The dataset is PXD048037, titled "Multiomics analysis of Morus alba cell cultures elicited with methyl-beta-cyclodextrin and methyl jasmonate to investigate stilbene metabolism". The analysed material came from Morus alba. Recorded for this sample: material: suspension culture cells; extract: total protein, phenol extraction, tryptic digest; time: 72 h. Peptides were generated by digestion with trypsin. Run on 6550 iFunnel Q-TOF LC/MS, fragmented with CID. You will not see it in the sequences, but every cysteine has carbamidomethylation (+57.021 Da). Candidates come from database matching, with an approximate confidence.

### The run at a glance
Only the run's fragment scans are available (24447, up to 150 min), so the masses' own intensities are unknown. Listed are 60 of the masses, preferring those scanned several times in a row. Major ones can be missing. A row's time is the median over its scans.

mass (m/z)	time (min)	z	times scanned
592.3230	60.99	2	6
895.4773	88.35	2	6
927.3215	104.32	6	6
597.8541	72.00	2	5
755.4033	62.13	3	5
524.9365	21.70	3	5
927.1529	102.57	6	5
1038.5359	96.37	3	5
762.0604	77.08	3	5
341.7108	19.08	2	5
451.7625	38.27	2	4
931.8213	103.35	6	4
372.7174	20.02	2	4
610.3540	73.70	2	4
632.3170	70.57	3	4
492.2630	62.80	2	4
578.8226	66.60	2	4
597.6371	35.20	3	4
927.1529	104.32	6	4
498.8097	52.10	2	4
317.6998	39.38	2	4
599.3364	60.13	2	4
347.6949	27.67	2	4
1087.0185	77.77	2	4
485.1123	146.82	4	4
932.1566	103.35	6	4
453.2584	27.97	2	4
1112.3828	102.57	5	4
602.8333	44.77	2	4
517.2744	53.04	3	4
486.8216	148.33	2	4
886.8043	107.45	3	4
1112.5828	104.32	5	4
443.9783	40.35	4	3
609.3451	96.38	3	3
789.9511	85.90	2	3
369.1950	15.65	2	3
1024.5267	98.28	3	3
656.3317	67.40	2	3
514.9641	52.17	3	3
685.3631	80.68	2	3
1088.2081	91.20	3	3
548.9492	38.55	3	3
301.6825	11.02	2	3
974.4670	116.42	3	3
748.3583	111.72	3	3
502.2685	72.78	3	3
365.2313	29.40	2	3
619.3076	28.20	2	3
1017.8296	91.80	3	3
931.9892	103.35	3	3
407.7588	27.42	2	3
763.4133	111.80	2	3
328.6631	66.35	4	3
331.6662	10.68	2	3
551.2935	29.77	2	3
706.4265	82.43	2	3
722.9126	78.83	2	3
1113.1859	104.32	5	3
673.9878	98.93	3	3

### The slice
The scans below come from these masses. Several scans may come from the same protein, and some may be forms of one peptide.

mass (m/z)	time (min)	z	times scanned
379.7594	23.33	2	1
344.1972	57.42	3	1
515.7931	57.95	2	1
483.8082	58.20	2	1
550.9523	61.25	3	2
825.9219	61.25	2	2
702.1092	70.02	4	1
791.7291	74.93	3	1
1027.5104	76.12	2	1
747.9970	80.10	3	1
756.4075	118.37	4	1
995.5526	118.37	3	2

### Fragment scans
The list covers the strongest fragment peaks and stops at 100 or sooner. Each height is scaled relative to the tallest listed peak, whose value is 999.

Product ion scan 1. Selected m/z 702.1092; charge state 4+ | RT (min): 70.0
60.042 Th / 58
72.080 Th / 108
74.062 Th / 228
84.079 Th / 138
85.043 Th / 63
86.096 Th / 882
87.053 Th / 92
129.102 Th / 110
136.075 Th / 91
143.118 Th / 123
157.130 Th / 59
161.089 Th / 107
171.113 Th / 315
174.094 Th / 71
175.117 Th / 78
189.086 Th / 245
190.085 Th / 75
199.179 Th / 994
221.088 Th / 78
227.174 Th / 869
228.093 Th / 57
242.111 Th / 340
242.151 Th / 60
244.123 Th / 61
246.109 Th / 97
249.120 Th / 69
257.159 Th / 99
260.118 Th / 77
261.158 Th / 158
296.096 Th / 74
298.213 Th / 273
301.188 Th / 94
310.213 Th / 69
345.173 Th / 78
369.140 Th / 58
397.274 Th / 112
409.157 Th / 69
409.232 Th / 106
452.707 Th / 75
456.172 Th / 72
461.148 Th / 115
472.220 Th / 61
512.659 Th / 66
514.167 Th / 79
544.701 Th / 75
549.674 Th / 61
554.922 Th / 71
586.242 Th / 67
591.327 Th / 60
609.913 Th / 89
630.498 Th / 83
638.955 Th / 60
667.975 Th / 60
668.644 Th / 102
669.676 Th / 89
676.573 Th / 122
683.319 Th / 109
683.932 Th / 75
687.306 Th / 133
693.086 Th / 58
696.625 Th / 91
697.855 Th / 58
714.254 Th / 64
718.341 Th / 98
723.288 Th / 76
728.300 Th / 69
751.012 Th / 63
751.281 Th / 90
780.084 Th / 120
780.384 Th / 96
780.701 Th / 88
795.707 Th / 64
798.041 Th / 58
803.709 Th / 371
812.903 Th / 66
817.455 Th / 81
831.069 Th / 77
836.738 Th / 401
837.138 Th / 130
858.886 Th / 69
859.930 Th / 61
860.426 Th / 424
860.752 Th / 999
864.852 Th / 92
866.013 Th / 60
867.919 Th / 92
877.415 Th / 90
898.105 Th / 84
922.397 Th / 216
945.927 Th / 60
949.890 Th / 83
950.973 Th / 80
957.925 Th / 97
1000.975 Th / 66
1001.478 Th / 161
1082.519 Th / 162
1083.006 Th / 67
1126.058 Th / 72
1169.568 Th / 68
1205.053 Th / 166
Assignments: 175.117 (y1) | 817.455 (y7) | 409.232 (y7++) | 1000.975 (y17++) | 1082.519 (y18++) | 1126.058 (y19++) | 1169.568 (y20++) | 1205.053 (y21++) | 803.709 (y21+++) | 836.738 (y22+++) | 860.426 (y23+++) | 898.105 (y24+++) | 227.174 (b2) | 298.213 (b3) | 397.274 (b4) | 257.159 (y2-NH3) | 867.919 (y15-H2O++) | 199.179 (a2) | 697.855 (precursor-NH3++++) | 143.118 (internal AV-CO) | 171.113 (internal AV) | 242.151 (internal AVA) | 246.109 (internal ASS) | 261.158 (internal IF) | 72.080 (imm V) | 86.096 (imm L/I) | 136.075 (imm Y)
Best match: LLAVASSYTFEEGEKPHEPDAIFVR (good)
From: Mitotic checkpoint protein (L484_003684, W9RAF5, Morus notabilis)

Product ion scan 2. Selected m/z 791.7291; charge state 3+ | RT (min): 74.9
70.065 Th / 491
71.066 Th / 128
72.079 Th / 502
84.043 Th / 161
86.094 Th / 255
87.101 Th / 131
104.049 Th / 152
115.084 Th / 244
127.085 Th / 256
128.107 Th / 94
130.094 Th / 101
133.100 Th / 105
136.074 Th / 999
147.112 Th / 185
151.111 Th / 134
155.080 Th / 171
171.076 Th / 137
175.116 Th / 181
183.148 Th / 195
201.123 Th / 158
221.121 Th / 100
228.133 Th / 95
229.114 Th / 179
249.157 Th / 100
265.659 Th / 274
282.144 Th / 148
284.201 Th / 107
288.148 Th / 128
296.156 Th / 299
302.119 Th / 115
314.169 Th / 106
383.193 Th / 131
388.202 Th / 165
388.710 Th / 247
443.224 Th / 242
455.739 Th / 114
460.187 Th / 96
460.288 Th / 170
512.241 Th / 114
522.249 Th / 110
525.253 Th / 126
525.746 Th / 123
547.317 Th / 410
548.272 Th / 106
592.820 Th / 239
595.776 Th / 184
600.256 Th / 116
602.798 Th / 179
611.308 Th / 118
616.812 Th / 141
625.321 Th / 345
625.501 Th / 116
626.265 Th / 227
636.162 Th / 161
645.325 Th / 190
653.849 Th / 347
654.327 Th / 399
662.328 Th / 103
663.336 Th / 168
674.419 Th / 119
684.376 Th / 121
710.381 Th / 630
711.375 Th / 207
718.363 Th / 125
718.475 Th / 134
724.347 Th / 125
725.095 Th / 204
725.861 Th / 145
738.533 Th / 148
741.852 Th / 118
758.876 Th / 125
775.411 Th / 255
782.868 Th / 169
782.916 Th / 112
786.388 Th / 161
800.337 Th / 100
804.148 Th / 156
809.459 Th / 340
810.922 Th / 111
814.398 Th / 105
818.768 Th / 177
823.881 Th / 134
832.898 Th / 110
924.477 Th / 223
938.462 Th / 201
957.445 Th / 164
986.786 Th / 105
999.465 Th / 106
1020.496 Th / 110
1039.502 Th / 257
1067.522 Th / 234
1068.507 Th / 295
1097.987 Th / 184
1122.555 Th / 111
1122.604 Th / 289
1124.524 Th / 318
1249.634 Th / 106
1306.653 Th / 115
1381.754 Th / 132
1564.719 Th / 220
Assignments: 175.116 (y1) | 460.288 (y4) | 547.317 (y5) | 710.381 (y6) | 809.459 (y7) | 924.477 (y8) | 1039.502 (y9) | 1249.634 (y11) | 625.321 (y11++) | 1306.653 (y12) | 718.363 (y13++) | 548.272 (b4) | 662.328 (b5) | 775.411 (b6) | 388.202 (b6++) | 938.462 (b7) | 1067.522 (b8) | 1124.524 (b9) | 611.308 (b10++) | 1564.719 (b13) | 782.868 (b13++) | 957.445 (b16++) | 616.812 (y11-NH3++) | 645.325 (y12-NH3++) | 525.253 (b8-H2O++) | 525.746 (b8-NH3++) | 823.881 (b14-NH3++) | 999.465 (b17-NH3++) | 127.085 (internal GP-CO) | 155.080 (internal GP) | 228.133 (internal NL) | 383.193 (internal GPLD) | 70.065 (imm P) | 72.079 (imm V) | 84.043 (imm E-H2O) | 86.094 (imm L/I) | 136.074 (imm Y)
Best match: YRVENLYEGPLDDVYSTAIR (firm)
From: Elongation factor 2 (L484_016271, W9R0F3, Morus notabilis)

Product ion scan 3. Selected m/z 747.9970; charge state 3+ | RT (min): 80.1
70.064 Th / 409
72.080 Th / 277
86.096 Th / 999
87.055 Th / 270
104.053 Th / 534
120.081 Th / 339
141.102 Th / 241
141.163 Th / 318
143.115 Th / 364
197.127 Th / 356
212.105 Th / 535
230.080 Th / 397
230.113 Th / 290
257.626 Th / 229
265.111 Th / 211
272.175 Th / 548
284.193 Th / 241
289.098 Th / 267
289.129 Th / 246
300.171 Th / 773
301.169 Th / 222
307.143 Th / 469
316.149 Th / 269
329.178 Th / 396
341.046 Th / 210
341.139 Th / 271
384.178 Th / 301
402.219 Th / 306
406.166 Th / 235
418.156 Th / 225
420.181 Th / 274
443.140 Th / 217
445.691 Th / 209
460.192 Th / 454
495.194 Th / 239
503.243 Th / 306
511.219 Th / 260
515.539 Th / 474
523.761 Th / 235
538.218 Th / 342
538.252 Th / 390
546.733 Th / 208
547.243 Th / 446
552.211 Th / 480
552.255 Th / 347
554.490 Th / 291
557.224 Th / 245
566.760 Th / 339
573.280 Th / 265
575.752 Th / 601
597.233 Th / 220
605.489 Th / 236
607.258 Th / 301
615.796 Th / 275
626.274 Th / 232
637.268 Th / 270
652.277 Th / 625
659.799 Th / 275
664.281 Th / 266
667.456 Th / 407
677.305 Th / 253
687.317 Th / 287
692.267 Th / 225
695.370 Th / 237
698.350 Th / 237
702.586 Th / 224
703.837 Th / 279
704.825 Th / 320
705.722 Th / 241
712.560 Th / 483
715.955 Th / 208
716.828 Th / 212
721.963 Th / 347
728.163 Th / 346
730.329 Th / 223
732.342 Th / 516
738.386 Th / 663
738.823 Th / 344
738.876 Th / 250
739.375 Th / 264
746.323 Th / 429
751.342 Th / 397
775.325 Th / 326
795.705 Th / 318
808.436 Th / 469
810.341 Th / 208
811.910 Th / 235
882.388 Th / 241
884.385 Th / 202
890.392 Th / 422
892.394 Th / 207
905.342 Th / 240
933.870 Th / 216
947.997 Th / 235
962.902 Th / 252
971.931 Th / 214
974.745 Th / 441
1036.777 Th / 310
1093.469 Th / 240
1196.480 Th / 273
Assignments: 307.143 (y2) | 652.277 (y5) | 751.342 (y6) | 882.388 (y7) | 1093.469 (y9) | 547.243 (y9++) | 575.752 (y10++) | 626.274 (y11++) | 971.931 (y17++) | 300.171 (b2) | 460.192 (b3) | 607.258 (b4) | 664.281 (b5) | 890.392 (b7) | 289.129 (y2-H2O) | 566.760 (y10-H2O++) | 962.902 (y17-H2O++) | 272.175 (a2) | 70.064 (imm P) | 72.080 (imm V) | 86.096 (imm L/I) | 87.055 (imm N) | 104.053 (imm M) | 120.081 (imm F)
Best match: IWCFGPETTGPNMVVDMCK (firm)
From: Elongation factor 2 (L484_016271, W9R0F3, Morus notabilis)

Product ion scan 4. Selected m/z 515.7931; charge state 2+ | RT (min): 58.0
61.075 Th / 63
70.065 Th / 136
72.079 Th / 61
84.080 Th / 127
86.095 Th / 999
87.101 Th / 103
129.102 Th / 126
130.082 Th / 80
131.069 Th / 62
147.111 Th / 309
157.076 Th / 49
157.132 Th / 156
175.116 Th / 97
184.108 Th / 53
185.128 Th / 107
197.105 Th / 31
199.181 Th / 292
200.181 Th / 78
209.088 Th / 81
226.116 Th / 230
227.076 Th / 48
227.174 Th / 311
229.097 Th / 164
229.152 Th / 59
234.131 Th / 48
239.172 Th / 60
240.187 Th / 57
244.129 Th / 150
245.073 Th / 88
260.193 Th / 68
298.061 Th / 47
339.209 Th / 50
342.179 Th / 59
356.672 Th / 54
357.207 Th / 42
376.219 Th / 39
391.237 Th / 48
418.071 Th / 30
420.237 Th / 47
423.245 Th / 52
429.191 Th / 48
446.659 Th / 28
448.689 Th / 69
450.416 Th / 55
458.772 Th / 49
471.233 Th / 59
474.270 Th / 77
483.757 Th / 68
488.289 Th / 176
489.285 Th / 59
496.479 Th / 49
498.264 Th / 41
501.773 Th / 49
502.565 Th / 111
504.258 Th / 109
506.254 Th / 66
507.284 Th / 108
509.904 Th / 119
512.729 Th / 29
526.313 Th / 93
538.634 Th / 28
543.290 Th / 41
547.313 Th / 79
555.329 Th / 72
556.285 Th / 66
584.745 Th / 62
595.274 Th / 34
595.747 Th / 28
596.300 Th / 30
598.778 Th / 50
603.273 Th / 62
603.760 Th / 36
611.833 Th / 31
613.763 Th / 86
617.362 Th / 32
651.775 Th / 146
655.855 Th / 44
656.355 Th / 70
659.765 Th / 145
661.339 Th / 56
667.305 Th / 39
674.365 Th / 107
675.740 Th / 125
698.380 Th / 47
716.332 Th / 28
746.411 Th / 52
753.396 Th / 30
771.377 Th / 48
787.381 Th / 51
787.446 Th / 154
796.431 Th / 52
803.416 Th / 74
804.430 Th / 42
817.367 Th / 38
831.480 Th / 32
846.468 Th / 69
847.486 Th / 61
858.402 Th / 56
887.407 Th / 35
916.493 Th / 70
Assignments: 147.111 (y1) | 260.193 (y2) | 391.237 (y3) | 488.289 (y4) | 674.365 (y5) | 787.446 (y6) | 244.129 (b2) | 357.207 (b3) | 543.290 (b4) | 771.377 (b6) | 129.102 (y1-H2O) | 226.116 (b2-H2O) | 339.209 (b3-H2O) | 507.284 (precursor-NH3++) | 342.179 (internal PML) | 70.065 (imm P) | 84.080 (imm K-NH3) | 86.095 (imm L/I)
Best match: DKLWPMLK (firm)
From: Elongation factor 2 (L484_016271, W9R0F3, Morus notabilis)

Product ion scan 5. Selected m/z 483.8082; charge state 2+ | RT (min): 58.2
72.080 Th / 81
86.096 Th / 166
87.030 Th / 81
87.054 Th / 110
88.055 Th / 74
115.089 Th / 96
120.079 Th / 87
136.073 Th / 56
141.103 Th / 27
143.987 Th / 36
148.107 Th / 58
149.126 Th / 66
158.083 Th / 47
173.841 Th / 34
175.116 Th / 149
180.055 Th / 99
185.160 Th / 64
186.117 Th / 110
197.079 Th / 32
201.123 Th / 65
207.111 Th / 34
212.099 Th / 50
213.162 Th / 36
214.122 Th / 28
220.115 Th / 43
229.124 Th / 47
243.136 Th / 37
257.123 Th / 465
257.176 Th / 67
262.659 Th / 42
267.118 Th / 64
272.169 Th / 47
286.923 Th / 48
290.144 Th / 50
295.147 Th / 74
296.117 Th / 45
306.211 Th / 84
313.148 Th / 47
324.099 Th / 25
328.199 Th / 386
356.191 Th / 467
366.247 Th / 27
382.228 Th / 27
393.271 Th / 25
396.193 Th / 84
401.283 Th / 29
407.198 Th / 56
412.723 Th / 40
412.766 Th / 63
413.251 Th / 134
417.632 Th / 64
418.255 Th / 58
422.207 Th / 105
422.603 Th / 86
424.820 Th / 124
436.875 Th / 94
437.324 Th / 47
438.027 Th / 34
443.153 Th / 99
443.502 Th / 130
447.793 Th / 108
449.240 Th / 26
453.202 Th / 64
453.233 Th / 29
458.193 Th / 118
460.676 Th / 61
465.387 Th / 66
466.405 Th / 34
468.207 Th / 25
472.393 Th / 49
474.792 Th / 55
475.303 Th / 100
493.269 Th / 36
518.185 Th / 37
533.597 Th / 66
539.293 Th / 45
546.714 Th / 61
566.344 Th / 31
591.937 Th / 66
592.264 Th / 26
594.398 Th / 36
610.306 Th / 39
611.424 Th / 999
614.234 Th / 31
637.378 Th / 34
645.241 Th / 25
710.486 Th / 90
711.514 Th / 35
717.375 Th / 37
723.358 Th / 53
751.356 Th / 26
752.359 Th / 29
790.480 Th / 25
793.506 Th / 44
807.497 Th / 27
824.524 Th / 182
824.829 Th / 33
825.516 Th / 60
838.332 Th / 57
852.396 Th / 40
Assignments: 175.116 (y1) | 401.283 (y3) | 611.424 (y5) | 306.211 (y5++) | 710.486 (y6) | 824.524 (y7) | 412.766 (y7++) | 257.123 (b3) | 356.191 (b4) | 453.233 (b5) | 594.398 (y5-NH3) | 807.497 (y7-NH3) | 229.124 (a3) | 474.792 (precursor-H2O++) | 475.303 (precursor-NH3++) | 72.080 (imm V) | 86.096 (imm L/I) | 87.054 (imm N)
Best match: AANVPLLLR (firm)
From: S-formylglutathione hydrolase (L484_000148, W9SN39, Morus notabilis)

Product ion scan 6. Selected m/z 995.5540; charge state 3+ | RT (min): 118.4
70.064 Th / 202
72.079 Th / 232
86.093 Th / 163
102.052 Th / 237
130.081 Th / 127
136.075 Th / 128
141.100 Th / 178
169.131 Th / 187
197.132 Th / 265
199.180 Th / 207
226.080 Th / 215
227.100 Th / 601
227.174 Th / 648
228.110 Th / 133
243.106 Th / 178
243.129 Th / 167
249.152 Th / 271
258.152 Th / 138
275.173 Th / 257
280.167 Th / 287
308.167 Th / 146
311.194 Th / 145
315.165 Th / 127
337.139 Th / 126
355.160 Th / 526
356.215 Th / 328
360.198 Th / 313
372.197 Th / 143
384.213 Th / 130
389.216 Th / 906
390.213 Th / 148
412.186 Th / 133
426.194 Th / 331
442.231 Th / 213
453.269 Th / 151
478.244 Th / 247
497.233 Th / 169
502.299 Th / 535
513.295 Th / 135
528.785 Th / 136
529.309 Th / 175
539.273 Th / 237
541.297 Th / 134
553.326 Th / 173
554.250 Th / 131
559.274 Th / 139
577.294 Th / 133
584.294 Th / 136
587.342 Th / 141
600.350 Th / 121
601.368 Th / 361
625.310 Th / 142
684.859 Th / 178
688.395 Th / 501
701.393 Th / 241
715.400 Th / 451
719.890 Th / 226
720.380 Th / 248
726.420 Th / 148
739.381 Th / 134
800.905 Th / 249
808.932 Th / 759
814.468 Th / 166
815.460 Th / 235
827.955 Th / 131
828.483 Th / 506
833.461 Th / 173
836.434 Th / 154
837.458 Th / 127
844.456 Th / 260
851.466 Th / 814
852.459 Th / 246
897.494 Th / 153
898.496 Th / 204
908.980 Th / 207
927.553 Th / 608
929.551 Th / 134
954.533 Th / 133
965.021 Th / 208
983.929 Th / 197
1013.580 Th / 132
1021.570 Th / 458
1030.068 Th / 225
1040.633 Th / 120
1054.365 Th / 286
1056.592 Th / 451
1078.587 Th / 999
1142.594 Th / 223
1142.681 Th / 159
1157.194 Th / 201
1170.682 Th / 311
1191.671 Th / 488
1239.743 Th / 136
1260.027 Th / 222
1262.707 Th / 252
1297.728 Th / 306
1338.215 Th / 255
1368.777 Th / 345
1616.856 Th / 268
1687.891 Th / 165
Assignments: 275.173 (y2) | 389.216 (y3) | 502.299 (y4) | 601.368 (y5) | 688.395 (y6) | 851.466 (y7) | 1021.570 (y9) | 1078.587 (y10) | 1191.671 (y11) | 1262.707 (y12) | 1616.856 (y15) | 808.932 (y15++) | 1687.891 (y16) | 844.456 (y16++) | 965.021 (y18++) | 227.174 (b2) | 356.215 (b3) | 453.269 (b4) | 715.400 (b6) | 828.483 (b7) | 927.553 (b8) | 1056.592 (b9) | 1297.728 (b11) | 1368.777 (b12) | 833.461 (y7-H2O) | 587.342 (y11-H2O++) | 199.180 (a2) | 227.100 (internal EP) | 243.106 (internal NQ) | 355.160 (internal PEQ) | 426.194 (internal QAPE) | 442.231 (internal EIQA) | 70.064 (imm P) | 72.079 (imm V) | 136.075 (imm Y)
Best match: LLEPVYLVEIQAPEQALGGIYSVLNQK (firm)
From: Elongation factor 2 (L484_016271, W9R0F3, Morus notabilis)

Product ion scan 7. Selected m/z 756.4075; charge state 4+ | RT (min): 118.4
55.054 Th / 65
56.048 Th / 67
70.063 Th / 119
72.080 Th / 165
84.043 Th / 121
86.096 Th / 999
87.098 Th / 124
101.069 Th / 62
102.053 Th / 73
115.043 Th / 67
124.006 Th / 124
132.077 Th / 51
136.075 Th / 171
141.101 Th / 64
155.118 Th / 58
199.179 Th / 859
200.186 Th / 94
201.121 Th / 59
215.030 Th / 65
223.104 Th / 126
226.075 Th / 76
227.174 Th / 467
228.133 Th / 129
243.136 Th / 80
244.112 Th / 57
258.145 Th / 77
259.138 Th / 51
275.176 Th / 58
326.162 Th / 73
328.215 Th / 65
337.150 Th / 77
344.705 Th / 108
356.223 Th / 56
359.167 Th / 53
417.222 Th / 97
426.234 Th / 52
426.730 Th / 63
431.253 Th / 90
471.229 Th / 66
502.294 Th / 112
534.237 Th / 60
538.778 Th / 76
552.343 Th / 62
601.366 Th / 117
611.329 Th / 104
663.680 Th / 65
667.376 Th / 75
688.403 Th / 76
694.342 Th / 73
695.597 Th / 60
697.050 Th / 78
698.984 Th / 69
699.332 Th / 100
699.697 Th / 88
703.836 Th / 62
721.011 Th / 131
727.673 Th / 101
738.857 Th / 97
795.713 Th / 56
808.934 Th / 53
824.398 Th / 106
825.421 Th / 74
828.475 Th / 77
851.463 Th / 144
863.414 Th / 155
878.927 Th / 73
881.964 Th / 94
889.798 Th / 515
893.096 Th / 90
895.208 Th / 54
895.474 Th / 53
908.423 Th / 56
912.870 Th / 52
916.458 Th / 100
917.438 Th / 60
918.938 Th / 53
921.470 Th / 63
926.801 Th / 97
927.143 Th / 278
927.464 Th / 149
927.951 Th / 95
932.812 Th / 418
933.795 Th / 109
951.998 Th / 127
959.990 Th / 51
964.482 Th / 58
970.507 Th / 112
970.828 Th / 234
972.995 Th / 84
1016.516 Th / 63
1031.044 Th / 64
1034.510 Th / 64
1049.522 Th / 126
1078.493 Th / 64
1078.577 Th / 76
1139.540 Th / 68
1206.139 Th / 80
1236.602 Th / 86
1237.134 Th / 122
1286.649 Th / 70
Assignments: 275.176 (y2) | 502.294 (y4) | 601.366 (y5) | 688.403 (y6) | 344.705 (y6++) | 851.463 (y7) | 426.234 (y7++) | 1078.577 (y10) | 863.414 (y16++) | 927.464 (y17++) | 227.174 (b2) | 356.223 (b3) | 552.343 (b5) | 828.475 (b7) | 258.145 (y2-NH3) | 243.136 (y4-NH3++) | 417.222 (y7-H2O++) | 918.938 (y17-NH3++) | 199.179 (a2) | 228.133 (internal LGG) | 70.063 (imm P) | 72.080 (imm V) | 84.043 (imm E-H2O) | 86.096 (imm L/I) | 101.069 (imm Q) | 136.075 (imm Y) | 87.098 (imm L/I iso1)
Best match: LLEPVYLVEIQAPEQALGGIYSVLNQK plus a calcium ion in place of two protons (+37.947 Da), site not determined (tentative)
From: Elongation factor 2 (L484_016271, W9R0F3, Morus notabilis), if the peptide is right

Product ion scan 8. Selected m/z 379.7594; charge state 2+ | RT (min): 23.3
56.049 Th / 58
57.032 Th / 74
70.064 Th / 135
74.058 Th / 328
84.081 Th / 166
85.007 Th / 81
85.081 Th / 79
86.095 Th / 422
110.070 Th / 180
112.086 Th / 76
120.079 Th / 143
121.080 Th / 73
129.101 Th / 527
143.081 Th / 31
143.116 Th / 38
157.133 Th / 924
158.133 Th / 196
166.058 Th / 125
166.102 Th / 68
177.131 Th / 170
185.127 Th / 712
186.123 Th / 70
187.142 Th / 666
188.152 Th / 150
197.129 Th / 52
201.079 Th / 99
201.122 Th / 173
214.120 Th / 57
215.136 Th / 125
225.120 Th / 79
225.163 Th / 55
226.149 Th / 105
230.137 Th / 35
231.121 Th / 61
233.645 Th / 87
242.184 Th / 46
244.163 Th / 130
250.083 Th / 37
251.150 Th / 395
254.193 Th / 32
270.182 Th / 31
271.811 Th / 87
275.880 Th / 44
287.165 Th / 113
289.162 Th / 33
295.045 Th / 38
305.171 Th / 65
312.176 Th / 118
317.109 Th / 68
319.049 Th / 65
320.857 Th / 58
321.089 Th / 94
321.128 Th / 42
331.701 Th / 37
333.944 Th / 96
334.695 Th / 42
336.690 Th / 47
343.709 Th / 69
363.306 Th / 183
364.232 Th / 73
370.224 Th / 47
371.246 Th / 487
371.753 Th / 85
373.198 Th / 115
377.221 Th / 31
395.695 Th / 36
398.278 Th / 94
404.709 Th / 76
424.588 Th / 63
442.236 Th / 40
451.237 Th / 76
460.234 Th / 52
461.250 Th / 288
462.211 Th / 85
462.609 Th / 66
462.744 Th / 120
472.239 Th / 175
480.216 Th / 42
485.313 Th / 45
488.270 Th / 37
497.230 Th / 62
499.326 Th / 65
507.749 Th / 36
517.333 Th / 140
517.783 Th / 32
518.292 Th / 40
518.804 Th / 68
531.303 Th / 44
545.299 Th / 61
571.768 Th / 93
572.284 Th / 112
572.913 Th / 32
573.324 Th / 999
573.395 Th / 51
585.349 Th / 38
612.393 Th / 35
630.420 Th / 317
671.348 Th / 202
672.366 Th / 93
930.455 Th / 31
Assignments: 517.333 (y5) | 630.420 (y6) | 242.184 (b2) | 398.278 (b4) | 499.326 (b5) | 129.101 (y1-H2O) | 225.163 (b2-NH3) | 371.246 (precursor-NH3++) | 84.081 (imm K-NH3) | 86.095 (imm L/I)
Best match: KLGVTIK (good)
From: Elongation factor 2 (L484_016271, W9R0F3, Morus notabilis)

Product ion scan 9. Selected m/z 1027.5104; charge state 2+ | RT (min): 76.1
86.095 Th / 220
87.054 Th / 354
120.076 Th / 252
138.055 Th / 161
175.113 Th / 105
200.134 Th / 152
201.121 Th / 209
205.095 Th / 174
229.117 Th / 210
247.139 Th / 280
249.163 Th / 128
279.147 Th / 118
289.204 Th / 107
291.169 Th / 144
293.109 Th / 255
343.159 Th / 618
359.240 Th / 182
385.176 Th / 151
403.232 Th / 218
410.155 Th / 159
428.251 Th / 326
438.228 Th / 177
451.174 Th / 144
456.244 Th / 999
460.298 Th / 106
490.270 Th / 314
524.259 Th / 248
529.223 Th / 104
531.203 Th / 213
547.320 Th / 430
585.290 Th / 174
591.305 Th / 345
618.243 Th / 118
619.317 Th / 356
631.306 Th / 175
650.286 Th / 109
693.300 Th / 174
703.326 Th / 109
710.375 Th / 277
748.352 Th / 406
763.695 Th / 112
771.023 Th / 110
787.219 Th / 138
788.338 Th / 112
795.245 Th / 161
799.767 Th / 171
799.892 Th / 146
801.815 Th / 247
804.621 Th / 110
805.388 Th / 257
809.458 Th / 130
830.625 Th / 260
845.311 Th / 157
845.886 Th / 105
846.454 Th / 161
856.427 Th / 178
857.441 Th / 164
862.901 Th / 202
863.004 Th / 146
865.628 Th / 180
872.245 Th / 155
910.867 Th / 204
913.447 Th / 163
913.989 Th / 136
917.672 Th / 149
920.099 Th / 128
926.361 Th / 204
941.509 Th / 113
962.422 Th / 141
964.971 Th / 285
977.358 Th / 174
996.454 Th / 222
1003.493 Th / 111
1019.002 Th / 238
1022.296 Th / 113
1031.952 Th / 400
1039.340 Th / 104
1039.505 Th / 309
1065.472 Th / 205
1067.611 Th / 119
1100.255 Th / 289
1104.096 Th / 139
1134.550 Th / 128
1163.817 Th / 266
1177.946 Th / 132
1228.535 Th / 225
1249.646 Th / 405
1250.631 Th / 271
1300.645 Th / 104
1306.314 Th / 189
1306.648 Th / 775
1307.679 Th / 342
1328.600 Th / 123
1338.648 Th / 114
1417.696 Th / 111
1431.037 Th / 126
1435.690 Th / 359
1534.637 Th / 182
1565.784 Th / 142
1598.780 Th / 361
Relative to scan 2, this peptide measures about 319.16 Da lighter. Recurring here: that scan's y5, y6, y7, y9, y11 and y12. Moved by the same mass: scan 2's b4 to 229.117 (b2 here), b5 to 343.159 (b3 here), b6 to 456.244 (b4 here), b7 to 619.317 (b5 here), b8 to 748.352 (b6 here).
Assignments: 359.240 (y3) | 547.320 (y5) | 710.375 (y6) | 809.458 (y7) | 1039.505 (y9) | 1249.646 (y11) | 1306.648 (y12) | 1435.690 (y13) | 1598.780 (y14) | 799.892 (y14++) | 856.427 (y15++) | 913.447 (y16++) | 229.117 (b2) | 343.159 (b3) | 456.244 (b4) | 619.317 (b5) | 748.352 (b6) | 805.388 (b7) | 1417.696 (y13-H2O) | 438.228 (b4-H2O) | 788.338 (b7-NH3) | 1228.535 (b11-NH3) | 201.121 (a2) | 428.251 (a4) | 1019.002 (precursor-NH3++) | 703.326 (internal PLDDVY) | 86.095 (imm L/I)
Best match: VENLYEGPLDDVYSTAIR (firm)
From: Elongation factor 2 (L484_016271, W9R0F3, Morus notabilis)

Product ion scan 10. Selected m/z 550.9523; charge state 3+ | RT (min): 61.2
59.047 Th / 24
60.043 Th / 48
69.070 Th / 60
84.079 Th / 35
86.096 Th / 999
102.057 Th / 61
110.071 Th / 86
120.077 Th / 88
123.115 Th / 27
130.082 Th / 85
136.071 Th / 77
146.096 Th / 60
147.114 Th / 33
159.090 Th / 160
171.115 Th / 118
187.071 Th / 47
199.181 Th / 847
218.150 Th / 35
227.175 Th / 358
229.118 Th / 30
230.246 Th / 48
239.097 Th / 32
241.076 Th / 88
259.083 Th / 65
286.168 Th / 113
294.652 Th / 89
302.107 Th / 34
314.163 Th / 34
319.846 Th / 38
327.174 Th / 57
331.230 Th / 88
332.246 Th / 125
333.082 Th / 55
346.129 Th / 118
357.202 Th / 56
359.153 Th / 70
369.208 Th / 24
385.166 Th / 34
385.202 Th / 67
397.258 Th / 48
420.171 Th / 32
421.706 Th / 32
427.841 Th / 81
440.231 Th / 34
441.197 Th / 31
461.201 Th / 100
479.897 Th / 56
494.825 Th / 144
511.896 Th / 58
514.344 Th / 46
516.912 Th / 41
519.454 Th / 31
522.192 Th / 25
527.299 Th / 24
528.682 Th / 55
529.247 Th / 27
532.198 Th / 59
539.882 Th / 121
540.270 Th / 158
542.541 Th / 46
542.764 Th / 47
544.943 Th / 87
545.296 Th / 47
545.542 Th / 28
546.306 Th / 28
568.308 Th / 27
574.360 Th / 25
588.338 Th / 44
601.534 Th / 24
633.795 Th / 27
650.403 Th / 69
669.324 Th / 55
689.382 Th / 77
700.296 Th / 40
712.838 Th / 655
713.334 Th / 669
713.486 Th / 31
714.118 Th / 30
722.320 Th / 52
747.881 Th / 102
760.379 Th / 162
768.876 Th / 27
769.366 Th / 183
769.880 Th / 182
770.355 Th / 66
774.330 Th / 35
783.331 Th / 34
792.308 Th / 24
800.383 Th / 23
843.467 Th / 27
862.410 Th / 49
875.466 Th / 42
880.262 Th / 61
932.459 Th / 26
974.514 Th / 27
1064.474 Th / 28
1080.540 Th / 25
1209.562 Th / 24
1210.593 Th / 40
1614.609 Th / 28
Assignments: 147.114 (y1) | 218.150 (y2) | 331.230 (y3) | 574.360 (y5) | 689.382 (y6) | 875.466 (y7) | 540.270 (y9++) | 669.324 (y11++) | 712.838 (y12++) | 769.366 (y13++) | 227.175 (b2) | 760.379 (y13-H2O++) | 199.181 (a2) | 544.943 (precursor-H2O+++) | 229.118 (internal DL) | 359.153 (internal DKD) | 60.043 (imm S) | 84.079 (imm K-NH3) | 86.096 (imm L/I) | 159.090 (imm W) | 713.334 (y12++ iso1)
Best match: ILSEEFGWDKDLAK (firm)
From: Elongation factor 2 (L484_016271, W9R0F3, Morus notabilis)

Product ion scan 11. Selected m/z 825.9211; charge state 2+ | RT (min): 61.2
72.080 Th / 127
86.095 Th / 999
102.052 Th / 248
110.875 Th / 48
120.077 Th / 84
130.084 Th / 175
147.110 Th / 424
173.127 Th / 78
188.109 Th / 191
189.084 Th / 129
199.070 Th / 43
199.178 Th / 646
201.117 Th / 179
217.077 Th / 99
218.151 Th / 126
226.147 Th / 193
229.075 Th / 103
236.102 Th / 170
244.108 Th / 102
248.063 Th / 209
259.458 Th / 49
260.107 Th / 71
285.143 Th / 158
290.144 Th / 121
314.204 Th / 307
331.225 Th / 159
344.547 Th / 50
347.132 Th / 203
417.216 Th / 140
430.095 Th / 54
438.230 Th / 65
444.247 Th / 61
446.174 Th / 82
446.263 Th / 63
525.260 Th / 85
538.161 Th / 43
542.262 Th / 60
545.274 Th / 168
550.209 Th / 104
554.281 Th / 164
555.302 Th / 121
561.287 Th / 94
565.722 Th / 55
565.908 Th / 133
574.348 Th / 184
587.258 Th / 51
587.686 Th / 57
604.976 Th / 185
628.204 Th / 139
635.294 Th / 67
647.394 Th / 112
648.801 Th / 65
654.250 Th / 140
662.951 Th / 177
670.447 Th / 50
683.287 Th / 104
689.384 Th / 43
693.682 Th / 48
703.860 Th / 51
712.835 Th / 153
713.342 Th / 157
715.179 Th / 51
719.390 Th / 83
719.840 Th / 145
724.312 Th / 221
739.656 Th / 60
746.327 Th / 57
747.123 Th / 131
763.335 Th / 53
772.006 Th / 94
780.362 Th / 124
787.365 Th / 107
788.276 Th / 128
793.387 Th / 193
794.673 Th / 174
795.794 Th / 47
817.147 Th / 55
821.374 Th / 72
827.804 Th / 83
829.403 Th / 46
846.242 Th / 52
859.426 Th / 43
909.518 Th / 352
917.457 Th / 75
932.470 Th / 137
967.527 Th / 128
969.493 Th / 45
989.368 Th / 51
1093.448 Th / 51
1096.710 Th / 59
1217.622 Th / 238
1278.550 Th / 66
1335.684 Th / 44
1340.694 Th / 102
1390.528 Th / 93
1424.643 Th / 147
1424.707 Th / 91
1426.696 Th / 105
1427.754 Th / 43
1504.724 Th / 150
Same neutral mass as scan 10, in a different charge state and at about the same time. The peaks in common include that scan's y1, y2, y5, y6 and y12++.
Assignments: 147.110 (y1) | 218.151 (y2) | 446.263 (y4) | 574.348 (y5) | 689.384 (y6) | 438.230 (y7++) | 932.470 (y8) | 1424.643 (y12) | 712.835 (y12++) | 314.204 (b3) | 1504.724 (b13) | 130.084 (y1-NH3) | 554.281 (b5-H2O) | 199.178 (a2) | 86.095 (imm L/I) | 713.342 (y12++ iso1)
Best match: ILSEEFGWDKDLAK (firm)
From: Elongation factor 2 (L484_016271, W9R0F3, Morus notabilis)

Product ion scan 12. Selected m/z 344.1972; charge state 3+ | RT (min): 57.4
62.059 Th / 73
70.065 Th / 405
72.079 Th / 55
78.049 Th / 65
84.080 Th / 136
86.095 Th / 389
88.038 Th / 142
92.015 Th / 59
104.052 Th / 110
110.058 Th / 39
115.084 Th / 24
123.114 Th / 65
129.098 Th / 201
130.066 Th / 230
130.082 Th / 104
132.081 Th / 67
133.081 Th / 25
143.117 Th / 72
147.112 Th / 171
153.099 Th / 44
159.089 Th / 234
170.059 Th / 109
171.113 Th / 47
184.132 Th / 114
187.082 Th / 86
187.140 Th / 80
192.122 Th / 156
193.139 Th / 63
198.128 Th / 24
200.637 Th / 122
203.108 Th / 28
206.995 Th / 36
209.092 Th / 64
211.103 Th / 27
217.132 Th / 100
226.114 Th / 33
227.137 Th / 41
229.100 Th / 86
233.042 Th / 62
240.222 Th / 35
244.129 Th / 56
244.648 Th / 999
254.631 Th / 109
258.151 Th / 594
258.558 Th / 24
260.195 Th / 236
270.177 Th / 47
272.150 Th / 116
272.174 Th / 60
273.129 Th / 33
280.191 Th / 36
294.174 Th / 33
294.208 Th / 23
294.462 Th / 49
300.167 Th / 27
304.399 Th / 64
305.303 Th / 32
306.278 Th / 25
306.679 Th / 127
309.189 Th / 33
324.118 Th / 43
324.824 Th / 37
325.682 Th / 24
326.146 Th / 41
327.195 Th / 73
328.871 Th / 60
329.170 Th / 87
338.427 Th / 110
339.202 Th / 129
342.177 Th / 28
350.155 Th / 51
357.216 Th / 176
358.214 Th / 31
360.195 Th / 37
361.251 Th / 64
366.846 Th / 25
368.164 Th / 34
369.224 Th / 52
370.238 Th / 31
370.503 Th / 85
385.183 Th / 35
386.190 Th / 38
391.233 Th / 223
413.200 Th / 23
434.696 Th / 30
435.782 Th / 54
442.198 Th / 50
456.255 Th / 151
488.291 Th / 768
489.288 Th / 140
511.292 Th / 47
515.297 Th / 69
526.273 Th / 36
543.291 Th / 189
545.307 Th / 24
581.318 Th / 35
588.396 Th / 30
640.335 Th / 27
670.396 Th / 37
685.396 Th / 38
Same neutral mass as scan 4, in a different charge state. Recurring here: scan 4's b2, b3, b4, y1, y2, y3 and y4.
Assignments: 147.112 (y1) | 260.195 (y2) | 391.233 (y3) | 488.291 (y4) | 244.648 (y4++) | 244.129 (b2) | 357.216 (b3) | 543.291 (b4) | 272.150 (b4++) | 640.335 (b5) | 386.190 (b6++) | 329.170 (y5-NH3++) | 226.114 (b2-H2O) | 339.202 (b3-H2O) | 526.273 (b4-NH3) | 88.038 (a1) | 515.297 (a4) | 229.100 (internal PM) | 70.065 (imm P) | 84.080 (imm K-NH3) | 86.095 (imm L/I) | 104.052 (imm M)
Best match: DKLWPMLK (firm)
From: Elongation factor 2 (L484_016271, W9R0F3, Morus notabilis)

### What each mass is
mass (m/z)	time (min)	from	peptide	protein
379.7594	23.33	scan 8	KLGVTIK	Elongation factor 2 (W9R0F3)
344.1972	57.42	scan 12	DKLWPMLK	Elongation factor 2 (W9R0F3)
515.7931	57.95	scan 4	DKLWPMLK	Elongation factor 2 (W9R0F3)
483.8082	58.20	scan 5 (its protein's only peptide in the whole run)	AANVPLLLR	S-formylglutathione hydrolase (W9SN39) (rests on one peptide)
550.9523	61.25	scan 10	ILSEEFGWDKDLAK	Elongation factor 2 (W9R0F3)
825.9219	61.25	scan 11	ILSEEFGWDKDLAK	Elongation factor 2 (W9R0F3)
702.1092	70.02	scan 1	LLAVASSYTFEEGEKPHEPDAIFVR	Mitotic checkpoint protein (W9RAF5)
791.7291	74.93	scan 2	YRVENLYEGPLDDVYSTAIR	Elongation factor 2 (W9R0F3)
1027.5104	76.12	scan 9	VENLYEGPLDDVYSTAIR	Elongation factor 2 (W9R0F3)
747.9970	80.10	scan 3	IWCFGPETTGPNMVVDMCK	Elongation factor 2 (W9R0F3)
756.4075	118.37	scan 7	LLEPVYLVEIQAPEQALGGIYSVLNQK and a calcium ion in place of two protons (+37.947 Da), position not fixed by the fragments (only a guess)	Elongation factor 2 (W9R0F3), if the peptide is right
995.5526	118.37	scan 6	LLEPVYLVEIQAPEQALGGIYSVLNQK	Elongation factor 2 (W9R0F3)

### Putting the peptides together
- Scans 2, 3, 4, 6, 8, 9, 10, 11 and 12: 7 peptides of Elongation factor 2 (L484_016271, W9R0F3, Morus notabilis). These scans cover residues 330-344, 387-406, 657-670, 672-690 and 763-789 of its 881 residues. Scan 7 may belong here too.